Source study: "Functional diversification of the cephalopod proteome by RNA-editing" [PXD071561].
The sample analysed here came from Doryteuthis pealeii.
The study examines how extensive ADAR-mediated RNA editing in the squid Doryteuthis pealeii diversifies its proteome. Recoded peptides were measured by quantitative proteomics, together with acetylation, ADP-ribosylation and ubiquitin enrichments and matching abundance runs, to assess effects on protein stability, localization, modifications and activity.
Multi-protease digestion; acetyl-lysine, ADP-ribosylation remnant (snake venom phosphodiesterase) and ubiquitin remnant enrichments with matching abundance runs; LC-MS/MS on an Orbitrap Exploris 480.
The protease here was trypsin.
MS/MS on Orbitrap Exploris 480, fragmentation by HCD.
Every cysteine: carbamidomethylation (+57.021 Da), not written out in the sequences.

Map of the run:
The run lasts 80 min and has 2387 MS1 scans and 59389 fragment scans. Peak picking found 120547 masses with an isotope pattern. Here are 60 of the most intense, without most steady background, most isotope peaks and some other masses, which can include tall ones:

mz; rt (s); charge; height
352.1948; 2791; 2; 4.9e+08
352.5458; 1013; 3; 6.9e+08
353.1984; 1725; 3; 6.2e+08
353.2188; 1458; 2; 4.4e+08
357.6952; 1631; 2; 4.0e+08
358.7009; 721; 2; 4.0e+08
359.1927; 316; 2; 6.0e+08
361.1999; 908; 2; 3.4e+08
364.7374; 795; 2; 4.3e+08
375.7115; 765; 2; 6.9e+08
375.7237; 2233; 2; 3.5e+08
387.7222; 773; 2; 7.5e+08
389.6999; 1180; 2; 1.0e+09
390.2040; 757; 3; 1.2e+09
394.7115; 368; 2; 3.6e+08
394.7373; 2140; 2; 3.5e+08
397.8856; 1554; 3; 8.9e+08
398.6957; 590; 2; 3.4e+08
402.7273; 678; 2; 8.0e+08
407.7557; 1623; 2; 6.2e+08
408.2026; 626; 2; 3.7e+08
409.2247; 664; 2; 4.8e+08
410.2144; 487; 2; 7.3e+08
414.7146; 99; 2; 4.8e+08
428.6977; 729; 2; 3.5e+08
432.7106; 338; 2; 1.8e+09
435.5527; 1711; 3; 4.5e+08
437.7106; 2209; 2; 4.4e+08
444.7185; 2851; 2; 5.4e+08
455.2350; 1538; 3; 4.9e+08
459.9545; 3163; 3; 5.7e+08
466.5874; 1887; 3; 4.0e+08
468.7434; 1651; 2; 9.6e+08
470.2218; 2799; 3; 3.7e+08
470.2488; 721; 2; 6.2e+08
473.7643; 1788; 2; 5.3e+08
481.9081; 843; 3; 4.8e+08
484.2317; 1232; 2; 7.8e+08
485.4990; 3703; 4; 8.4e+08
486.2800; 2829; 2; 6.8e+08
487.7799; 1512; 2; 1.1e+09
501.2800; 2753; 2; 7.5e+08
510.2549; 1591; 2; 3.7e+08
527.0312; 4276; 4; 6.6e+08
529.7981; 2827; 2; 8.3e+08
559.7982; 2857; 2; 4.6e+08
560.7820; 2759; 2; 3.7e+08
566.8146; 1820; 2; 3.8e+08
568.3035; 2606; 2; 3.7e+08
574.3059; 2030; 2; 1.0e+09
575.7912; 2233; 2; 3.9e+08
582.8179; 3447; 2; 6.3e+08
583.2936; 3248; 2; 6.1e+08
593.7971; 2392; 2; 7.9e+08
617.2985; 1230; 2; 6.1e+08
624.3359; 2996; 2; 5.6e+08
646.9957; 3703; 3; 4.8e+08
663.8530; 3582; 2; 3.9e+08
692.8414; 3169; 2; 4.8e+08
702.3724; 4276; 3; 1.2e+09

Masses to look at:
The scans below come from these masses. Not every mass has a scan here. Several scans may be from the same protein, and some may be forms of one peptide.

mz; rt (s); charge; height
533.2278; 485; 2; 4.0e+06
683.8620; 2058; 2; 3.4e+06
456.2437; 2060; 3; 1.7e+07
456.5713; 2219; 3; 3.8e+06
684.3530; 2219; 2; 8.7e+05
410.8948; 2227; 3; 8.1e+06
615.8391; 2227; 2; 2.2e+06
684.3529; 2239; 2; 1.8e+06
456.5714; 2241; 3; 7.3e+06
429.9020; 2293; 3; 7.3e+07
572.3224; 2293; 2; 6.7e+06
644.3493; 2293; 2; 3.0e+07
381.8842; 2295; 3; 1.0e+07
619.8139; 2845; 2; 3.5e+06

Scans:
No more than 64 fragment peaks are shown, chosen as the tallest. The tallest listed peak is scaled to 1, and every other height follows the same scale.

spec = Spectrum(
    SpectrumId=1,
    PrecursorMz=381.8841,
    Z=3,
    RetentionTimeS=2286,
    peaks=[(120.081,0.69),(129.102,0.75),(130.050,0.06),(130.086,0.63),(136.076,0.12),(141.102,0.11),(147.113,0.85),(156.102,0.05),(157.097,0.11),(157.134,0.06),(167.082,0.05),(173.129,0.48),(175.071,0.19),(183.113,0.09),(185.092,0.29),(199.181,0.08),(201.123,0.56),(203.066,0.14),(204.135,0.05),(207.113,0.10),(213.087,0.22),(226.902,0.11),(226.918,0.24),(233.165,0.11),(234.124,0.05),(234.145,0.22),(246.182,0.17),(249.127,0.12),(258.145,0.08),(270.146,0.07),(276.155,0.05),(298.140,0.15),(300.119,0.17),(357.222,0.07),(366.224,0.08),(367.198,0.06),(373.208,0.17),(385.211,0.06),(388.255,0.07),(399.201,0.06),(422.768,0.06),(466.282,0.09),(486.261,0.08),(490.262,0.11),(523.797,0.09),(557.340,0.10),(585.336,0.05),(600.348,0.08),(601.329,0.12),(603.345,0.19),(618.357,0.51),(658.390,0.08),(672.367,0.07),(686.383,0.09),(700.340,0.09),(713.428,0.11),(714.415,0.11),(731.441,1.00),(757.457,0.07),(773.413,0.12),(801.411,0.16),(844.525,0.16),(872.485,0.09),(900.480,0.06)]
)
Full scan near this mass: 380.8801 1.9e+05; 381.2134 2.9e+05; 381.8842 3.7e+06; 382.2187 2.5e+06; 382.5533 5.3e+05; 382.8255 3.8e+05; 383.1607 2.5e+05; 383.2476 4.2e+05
Fragment ions: [(147.113, "y1"), (246.182, "y2"), (618.357, "y5"), (731.441, "y6"), (366.224, "y6 2+"), (844.525, "y7"), (422.768, "y7 2+"), (466.282, "y8 2+"), (523.797, "y9 2+"), (213.087, "b2"), (300.119, "b3"), (385.211, "b7 2+"), (129.102, "y1-H2O"), (130.086, "y1-NH3"), (600.348, "y5-H2O"), (601.329, "y5-NH3"), (713.428, "y6-H2O"), (714.415, "y6-NH3"), (357.222, "y6-H2O 2+"), (490.262, "b9-H2O 2+"), (185.092, "a2"), (173.129, "internal-SI-CO"), (175.071, "internal-DS-CO"), (183.113, "internal-SI-H2O"), (201.123, "internal-SI"), (203.066, "internal-DS")]
Candidates:
1. PDSILSREVK | 99%
From: Sodium/calcium exchanger regulatory protein 1 (C4N147, Doryteuthis pealeii)

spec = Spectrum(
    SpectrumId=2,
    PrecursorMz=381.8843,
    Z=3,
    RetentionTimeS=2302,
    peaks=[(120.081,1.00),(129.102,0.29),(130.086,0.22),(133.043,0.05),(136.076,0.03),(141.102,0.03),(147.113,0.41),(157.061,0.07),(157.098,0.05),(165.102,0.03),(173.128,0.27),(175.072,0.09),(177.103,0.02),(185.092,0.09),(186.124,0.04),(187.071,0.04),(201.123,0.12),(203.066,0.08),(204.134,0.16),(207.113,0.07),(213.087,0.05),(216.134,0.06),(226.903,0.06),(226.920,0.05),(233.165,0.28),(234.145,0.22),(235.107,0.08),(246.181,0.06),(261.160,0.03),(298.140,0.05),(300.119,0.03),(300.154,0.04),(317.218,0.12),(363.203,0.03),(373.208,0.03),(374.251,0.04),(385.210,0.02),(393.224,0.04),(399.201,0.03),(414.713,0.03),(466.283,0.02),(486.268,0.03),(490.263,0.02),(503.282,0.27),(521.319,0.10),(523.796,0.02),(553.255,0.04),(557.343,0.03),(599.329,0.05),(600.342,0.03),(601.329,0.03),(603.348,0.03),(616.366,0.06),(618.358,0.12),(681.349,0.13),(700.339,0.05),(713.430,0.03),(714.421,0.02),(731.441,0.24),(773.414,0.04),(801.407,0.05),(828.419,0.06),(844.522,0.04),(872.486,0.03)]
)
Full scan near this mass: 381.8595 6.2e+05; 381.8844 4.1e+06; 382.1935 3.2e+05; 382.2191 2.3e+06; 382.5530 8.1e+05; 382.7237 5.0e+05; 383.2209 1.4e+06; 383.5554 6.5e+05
The same precursor as scan 1 and at about the same time. Shared peaks include that scan's b7 2+, y1, y2, y5, y6, y7, y8 2+ and y9 2+.
Fragment ions: [(147.113, "y1"), (246.181, "y2"), (618.358, "y5"), (731.441, "y6"), (844.522, "y7"), (466.283, "y8 2+"), (523.796, "y9 2+"), (213.087, "b2"), (300.119, "b3"), (385.210, "b7 2+"), (129.102, "y1-H2O"), (130.086, "y1-NH3"), (600.342, "y5-H2O"), (601.329, "y5-NH3"), (713.430, "y6-H2O"), (714.421, "y6-NH3"), (490.263, "b9-H2O 2+"), (185.092, "a2"), (486.268, "internal-LSRE")]
Candidates:
1. PDSILSREVK | 99%
From: Sodium/calcium exchanger regulatory protein 1 (C4N147, Doryteuthis pealeii)

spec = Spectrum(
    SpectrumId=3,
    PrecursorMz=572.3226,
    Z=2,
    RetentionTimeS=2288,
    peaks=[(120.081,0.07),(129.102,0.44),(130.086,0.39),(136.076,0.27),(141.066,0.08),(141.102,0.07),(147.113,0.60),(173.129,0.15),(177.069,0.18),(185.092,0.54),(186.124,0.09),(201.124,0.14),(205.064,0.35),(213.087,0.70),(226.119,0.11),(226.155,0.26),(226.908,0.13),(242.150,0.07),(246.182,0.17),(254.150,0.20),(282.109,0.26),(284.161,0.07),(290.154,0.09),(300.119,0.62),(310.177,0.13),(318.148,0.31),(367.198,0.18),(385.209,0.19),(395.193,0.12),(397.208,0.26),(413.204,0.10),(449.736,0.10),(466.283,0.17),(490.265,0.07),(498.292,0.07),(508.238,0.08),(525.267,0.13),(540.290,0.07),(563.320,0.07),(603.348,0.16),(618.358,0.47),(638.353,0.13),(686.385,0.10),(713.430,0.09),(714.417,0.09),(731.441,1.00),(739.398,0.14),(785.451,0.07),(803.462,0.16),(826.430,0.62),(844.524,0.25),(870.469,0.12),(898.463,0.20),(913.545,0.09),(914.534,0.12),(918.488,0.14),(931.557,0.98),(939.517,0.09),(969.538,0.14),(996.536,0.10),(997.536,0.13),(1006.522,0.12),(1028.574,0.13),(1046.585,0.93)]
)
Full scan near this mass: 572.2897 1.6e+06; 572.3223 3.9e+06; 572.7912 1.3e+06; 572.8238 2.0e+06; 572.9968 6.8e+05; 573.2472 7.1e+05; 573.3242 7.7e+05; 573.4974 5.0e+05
The same neutral mass as scan 1, at another charge and at about the same time. The peaks in common include that scan's b2, b3, y1, y2, y5, y6, y7 and y8 2+.
Fragment ions: [(147.113, "y1"), (246.182, "y2"), (618.358, "y5"), (731.441, "y6"), (844.524, "y7"), (931.557, "y8"), (466.283, "y8 2+"), (1046.585, "y9"), (213.087, "b2"), (300.119, "b3"), (413.204, "b4"), (898.463, "b8"), (449.736, "b8 2+"), (997.536, "b9"), (129.102, "y1-H2O"), (130.086, "y1-NH3"), (713.430, "y6-H2O"), (714.417, "y6-NH3"), (913.545, "y8-H2O"), (914.534, "y8-NH3"), (1028.574, "y9-H2O"), (282.109, "b3-H2O"), (395.193, "b4-H2O"), (490.265, "b9-H2O 2+"), (185.092, "a2"), (385.209, "a4"), (870.469, "a8"), (969.538, "a9"), (563.320, "parent-H2O 2+"), (173.129, "internal-SI-CO"), (201.124, "internal-SI")]
Candidates:
1. PDSILSREVK | 99%
From: Sodium/calcium exchanger regulatory protein 1 (C4N147, Doryteuthis pealeii)

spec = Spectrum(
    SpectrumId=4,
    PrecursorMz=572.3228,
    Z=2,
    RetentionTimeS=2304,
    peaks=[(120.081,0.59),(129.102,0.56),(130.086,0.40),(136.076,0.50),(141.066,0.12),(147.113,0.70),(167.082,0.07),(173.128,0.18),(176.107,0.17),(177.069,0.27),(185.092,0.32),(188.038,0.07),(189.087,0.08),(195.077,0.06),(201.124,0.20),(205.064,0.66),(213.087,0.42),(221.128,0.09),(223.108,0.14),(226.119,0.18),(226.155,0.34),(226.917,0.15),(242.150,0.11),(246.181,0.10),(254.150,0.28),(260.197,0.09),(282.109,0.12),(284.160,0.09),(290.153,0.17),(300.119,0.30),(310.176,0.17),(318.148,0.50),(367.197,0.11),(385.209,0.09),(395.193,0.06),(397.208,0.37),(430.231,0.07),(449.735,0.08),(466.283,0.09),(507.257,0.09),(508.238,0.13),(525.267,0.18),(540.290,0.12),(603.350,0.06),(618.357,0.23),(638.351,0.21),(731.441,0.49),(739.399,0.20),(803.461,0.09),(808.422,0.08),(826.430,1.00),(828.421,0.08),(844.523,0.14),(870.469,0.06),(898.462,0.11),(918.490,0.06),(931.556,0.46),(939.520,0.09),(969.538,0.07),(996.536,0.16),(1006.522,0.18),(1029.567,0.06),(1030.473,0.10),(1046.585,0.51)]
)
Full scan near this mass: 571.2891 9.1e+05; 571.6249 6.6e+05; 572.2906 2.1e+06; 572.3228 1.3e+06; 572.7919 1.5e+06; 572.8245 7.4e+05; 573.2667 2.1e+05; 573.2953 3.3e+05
The same neutral mass as scan 2, at another charge and at about the same time. Recurring here: that scan's b2, b3, y1, y2, y5, y6, y7 and y8 2+.
Fragment ions: [(147.113, "y1"), (246.181, "y2"), (618.357, "y5"), (731.441, "y6"), (844.523, "y7"), (931.556, "y8"), (466.283, "y8 2+"), (1046.585, "y9"), (213.087, "b2"), (300.119, "b3"), (898.462, "b8"), (449.735, "b8 2+"), (129.102, "y1-H2O"), (130.086, "y1-NH3"), (1029.567, "y9-NH3"), (195.077, "b2-H2O"), (282.109, "b3-H2O"), (395.193, "b4-H2O"), (185.092, "a2"), (870.469, "a8")]
Candidates:
1. PDSILSREVK | 99%
From: Sodium/calcium exchanger regulatory protein 1 (C4N147, Doryteuthis pealeii)

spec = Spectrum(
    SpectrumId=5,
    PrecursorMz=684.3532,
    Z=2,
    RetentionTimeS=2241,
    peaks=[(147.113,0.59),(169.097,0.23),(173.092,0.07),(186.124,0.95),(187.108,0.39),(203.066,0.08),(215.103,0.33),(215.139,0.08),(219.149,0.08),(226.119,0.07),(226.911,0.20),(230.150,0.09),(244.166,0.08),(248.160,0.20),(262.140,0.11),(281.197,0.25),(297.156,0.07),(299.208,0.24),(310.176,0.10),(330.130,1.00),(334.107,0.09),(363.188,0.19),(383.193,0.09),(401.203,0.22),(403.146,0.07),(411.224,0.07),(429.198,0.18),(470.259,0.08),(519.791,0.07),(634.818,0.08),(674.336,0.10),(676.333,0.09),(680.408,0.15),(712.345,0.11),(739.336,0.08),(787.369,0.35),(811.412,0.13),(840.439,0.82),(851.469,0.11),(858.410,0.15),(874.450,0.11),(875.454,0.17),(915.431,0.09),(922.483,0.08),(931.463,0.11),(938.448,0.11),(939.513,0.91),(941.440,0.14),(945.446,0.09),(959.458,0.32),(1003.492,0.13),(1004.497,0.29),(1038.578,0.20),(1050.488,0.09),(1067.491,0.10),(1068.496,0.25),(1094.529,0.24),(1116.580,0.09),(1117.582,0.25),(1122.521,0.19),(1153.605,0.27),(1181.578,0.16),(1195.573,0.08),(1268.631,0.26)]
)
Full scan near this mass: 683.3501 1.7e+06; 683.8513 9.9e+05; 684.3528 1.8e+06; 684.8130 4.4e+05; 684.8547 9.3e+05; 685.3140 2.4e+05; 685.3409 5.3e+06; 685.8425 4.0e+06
Fragment ions: [(147.113, "y1"), (310.176, "y2"), (680.408, "y5"), (840.439, "y6"), (939.513, "y7"), (470.259, "y7 2+"), (1038.578, "y8"), (519.791, "y8 2+"), (1153.605, "y9"), (1268.631, "y10"), (634.818, "y10 2+"), (215.103, "b2"), (330.130, "b3"), (429.198, "b4"), (945.446, "b8"), (922.483, "y7-NH3"), (187.108, "a2"), (401.203, "a4")]
Candidates:
1. VN[Deamidated]DVVCTRIYK | 99%
From: Sodium/calcium exchanger regulatory protein 1 (C4N147, Doryteuthis pealeii)

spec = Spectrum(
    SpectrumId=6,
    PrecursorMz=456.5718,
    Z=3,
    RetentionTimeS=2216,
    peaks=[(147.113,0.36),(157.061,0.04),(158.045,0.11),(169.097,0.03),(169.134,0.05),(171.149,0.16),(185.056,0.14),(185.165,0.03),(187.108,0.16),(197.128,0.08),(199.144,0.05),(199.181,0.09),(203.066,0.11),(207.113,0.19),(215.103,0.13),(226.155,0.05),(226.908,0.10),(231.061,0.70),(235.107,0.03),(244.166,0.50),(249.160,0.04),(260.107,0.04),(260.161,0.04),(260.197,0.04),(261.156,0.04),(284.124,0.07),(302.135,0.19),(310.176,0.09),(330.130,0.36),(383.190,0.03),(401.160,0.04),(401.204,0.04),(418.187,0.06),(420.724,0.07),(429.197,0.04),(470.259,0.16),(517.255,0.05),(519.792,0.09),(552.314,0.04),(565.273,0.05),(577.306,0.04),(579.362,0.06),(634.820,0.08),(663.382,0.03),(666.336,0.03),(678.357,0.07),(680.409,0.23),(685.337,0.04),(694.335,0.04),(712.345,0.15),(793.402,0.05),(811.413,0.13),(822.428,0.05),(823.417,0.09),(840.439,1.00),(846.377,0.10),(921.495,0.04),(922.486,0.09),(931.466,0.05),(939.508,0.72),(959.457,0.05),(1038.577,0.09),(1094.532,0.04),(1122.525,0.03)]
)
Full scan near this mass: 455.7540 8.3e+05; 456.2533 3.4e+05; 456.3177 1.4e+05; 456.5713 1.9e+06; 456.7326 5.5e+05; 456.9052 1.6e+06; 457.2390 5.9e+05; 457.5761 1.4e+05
The same neutral mass as scan 5, in a different charge state and at about the same time. Recurring here: scan 5's y2, y5, y6, y7, y7 2+, y8, y8 2+ and y10 2+.
Fragment ions: [(147.113, "y1"), (310.176, "y2"), (579.362, "y4"), (680.409, "y5"), (840.439, "y6"), (420.724, "y6 2+"), (939.508, "y7"), (470.259, "y7 2+"), (1038.577, "y8"), (519.792, "y8 2+"), (577.306, "y9 2+"), (634.820, "y10 2+"), (215.103, "b2"), (330.130, "b3"), (429.197, "b4"), (663.382, "y5-NH3"), (822.428, "y6-H2O"), (823.417, "y6-NH3"), (921.495, "y7-H2O"), (922.486, "y7-NH3"), (187.108, "a2"), (302.135, "a3"), (401.204, "a4"), (171.149, "internal-VV-CO"), (199.144, "internal-VV"), (203.066, "internal-N[Deamidated]D-CO"), (231.061, "internal-N[Deamidated]D"), (260.107, "internal-VC"), (418.187, "internal-CTR"), (517.255, "internal-VCTR")]
Candidates:
1. VN[Deamidated]DVVCTRIYK | 99%
From: Sodium/calcium exchanger regulatory protein 1 (C4N147, Doryteuthis pealeii)

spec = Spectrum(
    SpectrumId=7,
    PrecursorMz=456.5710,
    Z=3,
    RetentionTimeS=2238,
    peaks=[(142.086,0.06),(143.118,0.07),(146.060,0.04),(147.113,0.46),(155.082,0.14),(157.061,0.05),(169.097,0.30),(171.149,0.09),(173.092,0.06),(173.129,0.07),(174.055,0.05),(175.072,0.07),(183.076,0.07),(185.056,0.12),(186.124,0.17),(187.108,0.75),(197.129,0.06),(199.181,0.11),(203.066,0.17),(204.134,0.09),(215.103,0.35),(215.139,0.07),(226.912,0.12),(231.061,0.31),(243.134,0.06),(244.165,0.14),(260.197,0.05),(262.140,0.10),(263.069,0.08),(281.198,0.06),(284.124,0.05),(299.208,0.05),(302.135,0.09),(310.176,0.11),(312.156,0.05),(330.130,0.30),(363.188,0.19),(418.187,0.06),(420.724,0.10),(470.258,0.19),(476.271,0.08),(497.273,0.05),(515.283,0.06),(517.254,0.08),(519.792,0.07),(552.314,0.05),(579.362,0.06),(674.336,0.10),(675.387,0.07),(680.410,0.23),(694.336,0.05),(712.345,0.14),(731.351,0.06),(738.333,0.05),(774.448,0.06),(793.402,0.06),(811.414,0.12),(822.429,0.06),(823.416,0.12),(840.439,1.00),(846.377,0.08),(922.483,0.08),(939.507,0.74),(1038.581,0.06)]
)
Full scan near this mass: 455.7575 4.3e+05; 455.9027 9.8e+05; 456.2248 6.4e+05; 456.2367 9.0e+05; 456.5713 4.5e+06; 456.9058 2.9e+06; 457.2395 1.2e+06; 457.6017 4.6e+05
Same neutral mass as scan 5, in a different charge state and at about the same time. Shared peaks include that scan's y1, y2, y5, y6, y7, y7 2+, y8 and y8 2+.
Fragment ions: [(147.113, "y1"), (310.176, "y2"), (579.362, "y4"), (680.410, "y5"), (840.439, "y6"), (420.724, "y6 2+"), (939.507, "y7"), (470.258, "y7 2+"), (1038.581, "y8"), (519.792, "y8 2+"), (215.103, "b2"), (330.130, "b3"), (822.429, "y6-H2O"), (823.416, "y6-NH3"), (922.483, "y7-NH3"), (187.108, "a2"), (302.135, "a3"), (203.066, "internal-N[Deamidated]D-CO"), (231.061, "internal-N[Deamidated]D"), (418.187, "internal-CTR"), (517.254, "internal-VCTR")]
Candidates:
1. VN[Deamidated]DVVCTRIYK | 95%
From: Sodium/calcium exchanger regulatory protein 1 (C4N147, Doryteuthis pealeii)

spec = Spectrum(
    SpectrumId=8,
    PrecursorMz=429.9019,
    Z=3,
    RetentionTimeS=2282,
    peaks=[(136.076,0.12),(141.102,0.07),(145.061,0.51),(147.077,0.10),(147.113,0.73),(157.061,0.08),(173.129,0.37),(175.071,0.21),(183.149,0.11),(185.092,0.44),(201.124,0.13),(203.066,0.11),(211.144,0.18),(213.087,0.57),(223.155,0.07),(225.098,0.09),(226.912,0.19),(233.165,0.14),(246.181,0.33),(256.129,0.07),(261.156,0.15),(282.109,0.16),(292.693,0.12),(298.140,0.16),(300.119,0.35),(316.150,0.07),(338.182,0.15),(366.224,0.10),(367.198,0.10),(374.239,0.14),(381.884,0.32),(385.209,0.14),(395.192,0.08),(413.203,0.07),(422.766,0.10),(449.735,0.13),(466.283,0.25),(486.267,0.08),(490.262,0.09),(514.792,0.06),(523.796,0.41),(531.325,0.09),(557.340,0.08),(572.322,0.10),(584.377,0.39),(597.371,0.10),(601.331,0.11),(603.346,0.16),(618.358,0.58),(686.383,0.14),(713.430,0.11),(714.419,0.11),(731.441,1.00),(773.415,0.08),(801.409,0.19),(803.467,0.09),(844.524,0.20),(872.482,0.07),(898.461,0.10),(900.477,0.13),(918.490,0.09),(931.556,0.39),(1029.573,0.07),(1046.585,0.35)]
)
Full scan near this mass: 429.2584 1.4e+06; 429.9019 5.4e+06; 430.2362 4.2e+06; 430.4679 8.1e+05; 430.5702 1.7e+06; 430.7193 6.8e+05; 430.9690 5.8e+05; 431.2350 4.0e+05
Relative to scan 2, the neutral mass is about 144.05 Da heavier. Shared peaks include that scan's y1, y2, y5, y6, y7, y8 2+ and y9 2+.
Fragment ions: [(147.113, "y1"), (246.181, "y2"), (531.325, "y4"), (618.358, "y5"), (731.441, "y6"), (366.224, "y6 2+"), (844.524, "y7"), (422.766, "y7 2+"), (931.556, "y8"), (466.283, "y8 2+"), (1046.585, "y9"), (523.796, "y9 2+"), (572.322, "y10 2+"), (381.884, "y10 3+"), (145.061, "b2"), (601.331, "y5-NH3"), (713.430, "y6-H2O"), (714.419, "y6-NH3"), (514.792, "y9-H2O 2+"), (173.129, "internal-SI-CO"), (175.071, "internal-DS-CO"), (185.092, "internal-SP"), (201.124, "internal-SI"), (203.066, "internal-DS"), (213.087, "internal-PD"), (282.109, "internal-SPD-H2O"), (298.140, "internal-DSI-H2O"), (300.119, "internal-SPD"), (316.150, "internal-DSI"), (413.203, "internal-PDSI"), (486.267, "internal-LSRE")]
Candidates:
1. GSPDSILSREVK | 99%
From: Sodium/calcium exchanger regulatory protein 1 (C4N147, Doryteuthis pealeii)

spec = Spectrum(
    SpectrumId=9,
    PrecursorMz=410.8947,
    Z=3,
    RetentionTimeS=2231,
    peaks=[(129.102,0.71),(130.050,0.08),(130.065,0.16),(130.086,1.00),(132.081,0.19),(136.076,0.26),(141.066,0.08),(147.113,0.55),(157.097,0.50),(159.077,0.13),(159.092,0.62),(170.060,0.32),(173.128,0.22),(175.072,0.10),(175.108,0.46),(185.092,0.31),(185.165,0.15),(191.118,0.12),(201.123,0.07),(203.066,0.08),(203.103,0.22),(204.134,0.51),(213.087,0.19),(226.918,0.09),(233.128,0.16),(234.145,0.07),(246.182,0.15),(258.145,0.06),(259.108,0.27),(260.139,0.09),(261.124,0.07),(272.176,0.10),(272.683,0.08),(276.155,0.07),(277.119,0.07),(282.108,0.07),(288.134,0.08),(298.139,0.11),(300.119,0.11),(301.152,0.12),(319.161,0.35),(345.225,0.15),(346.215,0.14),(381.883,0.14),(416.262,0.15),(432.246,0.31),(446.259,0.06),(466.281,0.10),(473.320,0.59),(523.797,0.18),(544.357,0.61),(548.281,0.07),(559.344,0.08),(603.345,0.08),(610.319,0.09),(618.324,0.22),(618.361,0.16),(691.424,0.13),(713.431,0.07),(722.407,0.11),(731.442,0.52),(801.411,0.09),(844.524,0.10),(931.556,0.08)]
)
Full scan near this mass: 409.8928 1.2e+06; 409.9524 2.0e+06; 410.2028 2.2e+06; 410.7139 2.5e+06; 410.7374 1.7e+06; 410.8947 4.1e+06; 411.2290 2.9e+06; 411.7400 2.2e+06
Against scan 8, the neutral mass is about 57.02 Da lighter. The peaks in common include scan 8's y2, y5, y6, y7, y8, y8 2+, y9 2+ and y10 3+.
Fragment ions: [(147.113, "y1"), (246.182, "y2"), (618.361, "y5"), (731.442, "y6"), (844.524, "y7"), (931.556, "y8"), (466.281, "y8 2+"), (523.797, "y9 2+"), (381.883, "y10 3+"), (185.092, "b2"), (300.119, "b3"), (129.102, "y1-H2O"), (130.086, "y1-NH3"), (713.431, "y6-H2O"), (282.108, "b3-H2O"), (157.097, "a2")]
Candidates:
1. SPDSILSREVK | 99%
From: Sodium/calcium exchanger regulatory protein 1 (C4N147, Doryteuthis pealeii)

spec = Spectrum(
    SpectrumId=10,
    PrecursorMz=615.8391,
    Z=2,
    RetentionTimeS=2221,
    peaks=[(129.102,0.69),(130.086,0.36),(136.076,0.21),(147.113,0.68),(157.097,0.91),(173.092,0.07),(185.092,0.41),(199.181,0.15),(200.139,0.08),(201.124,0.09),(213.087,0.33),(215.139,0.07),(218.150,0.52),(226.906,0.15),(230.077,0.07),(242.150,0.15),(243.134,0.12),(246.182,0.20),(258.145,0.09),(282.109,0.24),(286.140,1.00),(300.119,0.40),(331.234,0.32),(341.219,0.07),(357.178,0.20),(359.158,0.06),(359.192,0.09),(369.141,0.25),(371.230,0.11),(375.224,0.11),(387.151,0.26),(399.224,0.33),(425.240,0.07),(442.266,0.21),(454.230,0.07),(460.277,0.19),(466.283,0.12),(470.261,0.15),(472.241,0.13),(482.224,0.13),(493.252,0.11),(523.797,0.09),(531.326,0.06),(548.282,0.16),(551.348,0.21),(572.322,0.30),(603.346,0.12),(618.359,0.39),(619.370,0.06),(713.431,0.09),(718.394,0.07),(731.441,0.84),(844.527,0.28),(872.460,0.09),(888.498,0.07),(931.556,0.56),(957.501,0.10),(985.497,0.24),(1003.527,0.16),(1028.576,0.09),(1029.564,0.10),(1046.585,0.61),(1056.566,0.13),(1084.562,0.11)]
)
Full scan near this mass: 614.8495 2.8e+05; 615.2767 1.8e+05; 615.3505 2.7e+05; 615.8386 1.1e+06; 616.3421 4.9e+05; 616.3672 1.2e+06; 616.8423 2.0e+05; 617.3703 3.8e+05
Same neutral mass as scan 9, in a different charge state and at about the same time. Shared peaks include scan 9's y1, y2, y5, y6, y7, y8, y8 2+ and y9 2+.
Fragment ions: [(147.113, "y1"), (246.182, "y2"), (375.224, "y3"), (531.326, "y4"), (618.359, "y5"), (731.441, "y6"), (844.527, "y7"), (931.556, "y8"), (466.283, "y8 2+"), (1046.585, "y9"), (523.797, "y9 2+"), (572.322, "y10 2+"), (185.092, "b2"), (300.119, "b3"), (387.151, "b4"), (985.497, "b9"), (493.252, "b9 2+"), (1084.562, "b10"), (129.102, "y1-H2O"), (130.086, "y1-NH3"), (713.431, "y6-H2O"), (1028.576, "y9-H2O"), (1029.564, "y9-NH3"), (282.109, "b3-H2O"), (369.141, "b4-H2O"), (482.224, "b5-H2O"), (157.097, "a2"), (359.158, "a4"), (957.501, "a9"), (1056.566, "a10"), (201.124, "internal-SI"), (213.087, "internal-PD")]
Candidates:
1. SPDSILSREVK | 99%
From: Sodium/calcium exchanger regulatory protein 1 (C4N147, Doryteuthis pealeii)

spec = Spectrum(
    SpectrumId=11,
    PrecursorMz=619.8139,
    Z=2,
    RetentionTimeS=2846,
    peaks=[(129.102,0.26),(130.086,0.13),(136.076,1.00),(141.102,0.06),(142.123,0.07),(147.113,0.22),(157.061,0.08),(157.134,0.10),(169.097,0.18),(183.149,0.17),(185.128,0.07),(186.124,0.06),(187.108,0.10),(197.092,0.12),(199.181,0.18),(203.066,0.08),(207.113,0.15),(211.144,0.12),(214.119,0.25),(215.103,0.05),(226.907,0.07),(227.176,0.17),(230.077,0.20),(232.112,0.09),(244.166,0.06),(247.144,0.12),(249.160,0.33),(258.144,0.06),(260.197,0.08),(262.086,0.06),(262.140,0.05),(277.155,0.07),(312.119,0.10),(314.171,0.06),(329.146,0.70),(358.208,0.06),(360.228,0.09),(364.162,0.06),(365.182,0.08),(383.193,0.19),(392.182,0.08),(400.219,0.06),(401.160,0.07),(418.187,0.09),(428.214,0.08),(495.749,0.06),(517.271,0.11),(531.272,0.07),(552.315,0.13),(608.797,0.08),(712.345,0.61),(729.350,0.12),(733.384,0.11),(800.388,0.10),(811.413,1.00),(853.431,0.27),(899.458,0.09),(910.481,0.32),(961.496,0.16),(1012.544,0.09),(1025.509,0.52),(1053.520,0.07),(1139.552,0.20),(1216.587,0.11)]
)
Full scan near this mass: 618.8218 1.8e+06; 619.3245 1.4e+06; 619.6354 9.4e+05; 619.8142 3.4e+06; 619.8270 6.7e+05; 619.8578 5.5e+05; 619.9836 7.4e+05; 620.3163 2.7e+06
Fragment ions: [(552.315, "y4"), (712.345, "y5"), (811.413, "y6"), (910.481, "y7"), (1025.509, "y8"), (1139.552, "y9"), (214.119, "b2"), (329.146, "b3"), (428.214, "b4"), (277.155, "y2-H2O"), (197.092, "b2-NH3"), (312.119, "b3-NH3"), (186.124, "a2"), (400.219, "a4"), (187.108, "internal-DV-CO"), (215.103, "internal-DV"), (230.077, "internal-ND"), (262.086, "internal-CT"), (314.171, "internal-DVV"), (418.187, "internal-CTR"), (531.272, "internal-CTRI"), (136.076, "immonium Y")]
Candidates:
1. VNDVVCTRIY | 99%
From: Sodium/calcium exchanger regulatory protein 1 (C4N147, Doryteuthis pealeii)

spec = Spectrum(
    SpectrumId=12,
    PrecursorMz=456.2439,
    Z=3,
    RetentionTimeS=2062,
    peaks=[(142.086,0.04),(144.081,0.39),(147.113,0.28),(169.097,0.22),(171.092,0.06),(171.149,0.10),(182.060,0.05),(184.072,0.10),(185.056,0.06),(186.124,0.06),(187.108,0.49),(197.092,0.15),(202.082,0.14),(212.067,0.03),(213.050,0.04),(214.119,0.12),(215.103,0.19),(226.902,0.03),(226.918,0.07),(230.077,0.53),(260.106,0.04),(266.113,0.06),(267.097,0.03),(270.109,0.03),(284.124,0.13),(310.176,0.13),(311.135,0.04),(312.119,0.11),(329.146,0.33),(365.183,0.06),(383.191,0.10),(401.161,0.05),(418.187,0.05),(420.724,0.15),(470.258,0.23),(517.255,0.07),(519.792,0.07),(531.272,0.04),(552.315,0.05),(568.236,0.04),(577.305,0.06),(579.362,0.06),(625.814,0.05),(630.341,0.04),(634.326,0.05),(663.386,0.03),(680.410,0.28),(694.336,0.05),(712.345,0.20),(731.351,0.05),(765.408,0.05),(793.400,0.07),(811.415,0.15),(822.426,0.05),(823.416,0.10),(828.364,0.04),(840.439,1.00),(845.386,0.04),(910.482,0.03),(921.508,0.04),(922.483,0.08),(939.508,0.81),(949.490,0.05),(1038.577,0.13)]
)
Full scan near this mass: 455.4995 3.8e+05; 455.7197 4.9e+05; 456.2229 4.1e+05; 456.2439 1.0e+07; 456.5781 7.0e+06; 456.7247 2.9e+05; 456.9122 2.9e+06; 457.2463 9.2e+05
Compared with scan 7, this peptide measures about 0.98 Da lighter. Recurring here: that scan's y4, y5, y6, y6 2+, y7, y7 2+, y8 and y8 2+. Moved by the same mass: that scan's b2 to 214.119, b3 to 329.146.
Fragment ions: [(147.113, "y1"), (310.176, "y2"), (579.362, "y4"), (680.410, "y5"), (840.439, "y6"), (420.724, "y6 2+"), (939.508, "y7"), (470.258, "y7 2+"), (1038.577, "y8"), (519.792, "y8 2+"), (577.305, "y9 2+"), (634.326, "y10 2+"), (214.119, "b2"), (329.146, "b3"), (663.386, "y5-NH3"), (822.426, "y6-H2O"), (823.416, "y6-NH3"), (922.483, "y7-NH3"), (625.814, "y10-NH3 2+"), (197.092, "b2-NH3"), (311.135, "b3-H2O"), (312.119, "b3-NH3"), (186.124, "a2"), (187.108, "internal-DV-CO"), (202.082, "internal-ND-CO"), (215.103, "internal-DV"), (230.077, "internal-ND"), (260.106, "internal-VC"), (418.187, "internal-CTR"), (517.255, "internal-VCTR"), (531.272, "internal-CTRI")]
Candidates:
1. VNDVVCTRIYK | 99%
From: Sodium/calcium exchanger regulatory protein 1 (C4N147, Doryteuthis pealeii)

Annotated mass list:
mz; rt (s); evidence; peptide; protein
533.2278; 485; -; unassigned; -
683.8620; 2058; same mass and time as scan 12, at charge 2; VNDVVCTRIYK; Sodium/calcium exchanger regulatory protein 1 (C4N147)
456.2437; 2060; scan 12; VNDVVCTRIYK; Sodium/calcium exchanger regulatory protein 1 (C4N147)
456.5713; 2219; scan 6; VN[Deamidated]DVVCTRIYK; Sodium/calcium exchanger regulatory protein 1 (C4N147)
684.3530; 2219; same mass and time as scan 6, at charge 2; VN[Deamidated]DVVCTRIYK; Sodium/calcium exchanger regulatory protein 1 (C4N147)
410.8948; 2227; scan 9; SPDSILSREVK; Sodium/calcium exchanger regulatory protein 1 (C4N147)
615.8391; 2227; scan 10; SPDSILSREVK; Sodium/calcium exchanger regulatory protein 1 (C4N147)
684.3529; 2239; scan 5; VN[Deamidated]DVVCTRIYK; Sodium/calcium exchanger regulatory protein 1 (C4N147)
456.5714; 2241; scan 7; VN[Deamidated]DVVCTRIYK; Sodium/calcium exchanger regulatory protein 1 (C4N147)
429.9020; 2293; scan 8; GSPDSILSREVK; Sodium/calcium exchanger regulatory protein 1 (C4N147)
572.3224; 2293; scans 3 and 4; PDSILSREVK; Sodium/calcium exchanger regulatory protein 1 (C4N147)
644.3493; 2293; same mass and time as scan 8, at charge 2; GSPDSILSREVK; Sodium/calcium exchanger regulatory protein 1 (C4N147)
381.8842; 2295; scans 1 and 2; PDSILSREVK; Sodium/calcium exchanger regulatory protein 1 (C4N147)
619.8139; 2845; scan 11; VNDVVCTRIY; Sodium/calcium exchanger regulatory protein 1 (C4N147)

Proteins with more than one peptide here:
- Scans 1, 2, 3, 4, 5, 6, 7, 8, 9, 10, 11 and 12: 5 peptides of Sodium/calcium exchanger regulatory protein 1 (C4N147, Doryteuthis pealeii). These scans cover residues 98-109 and 119-129 of its 132 residues.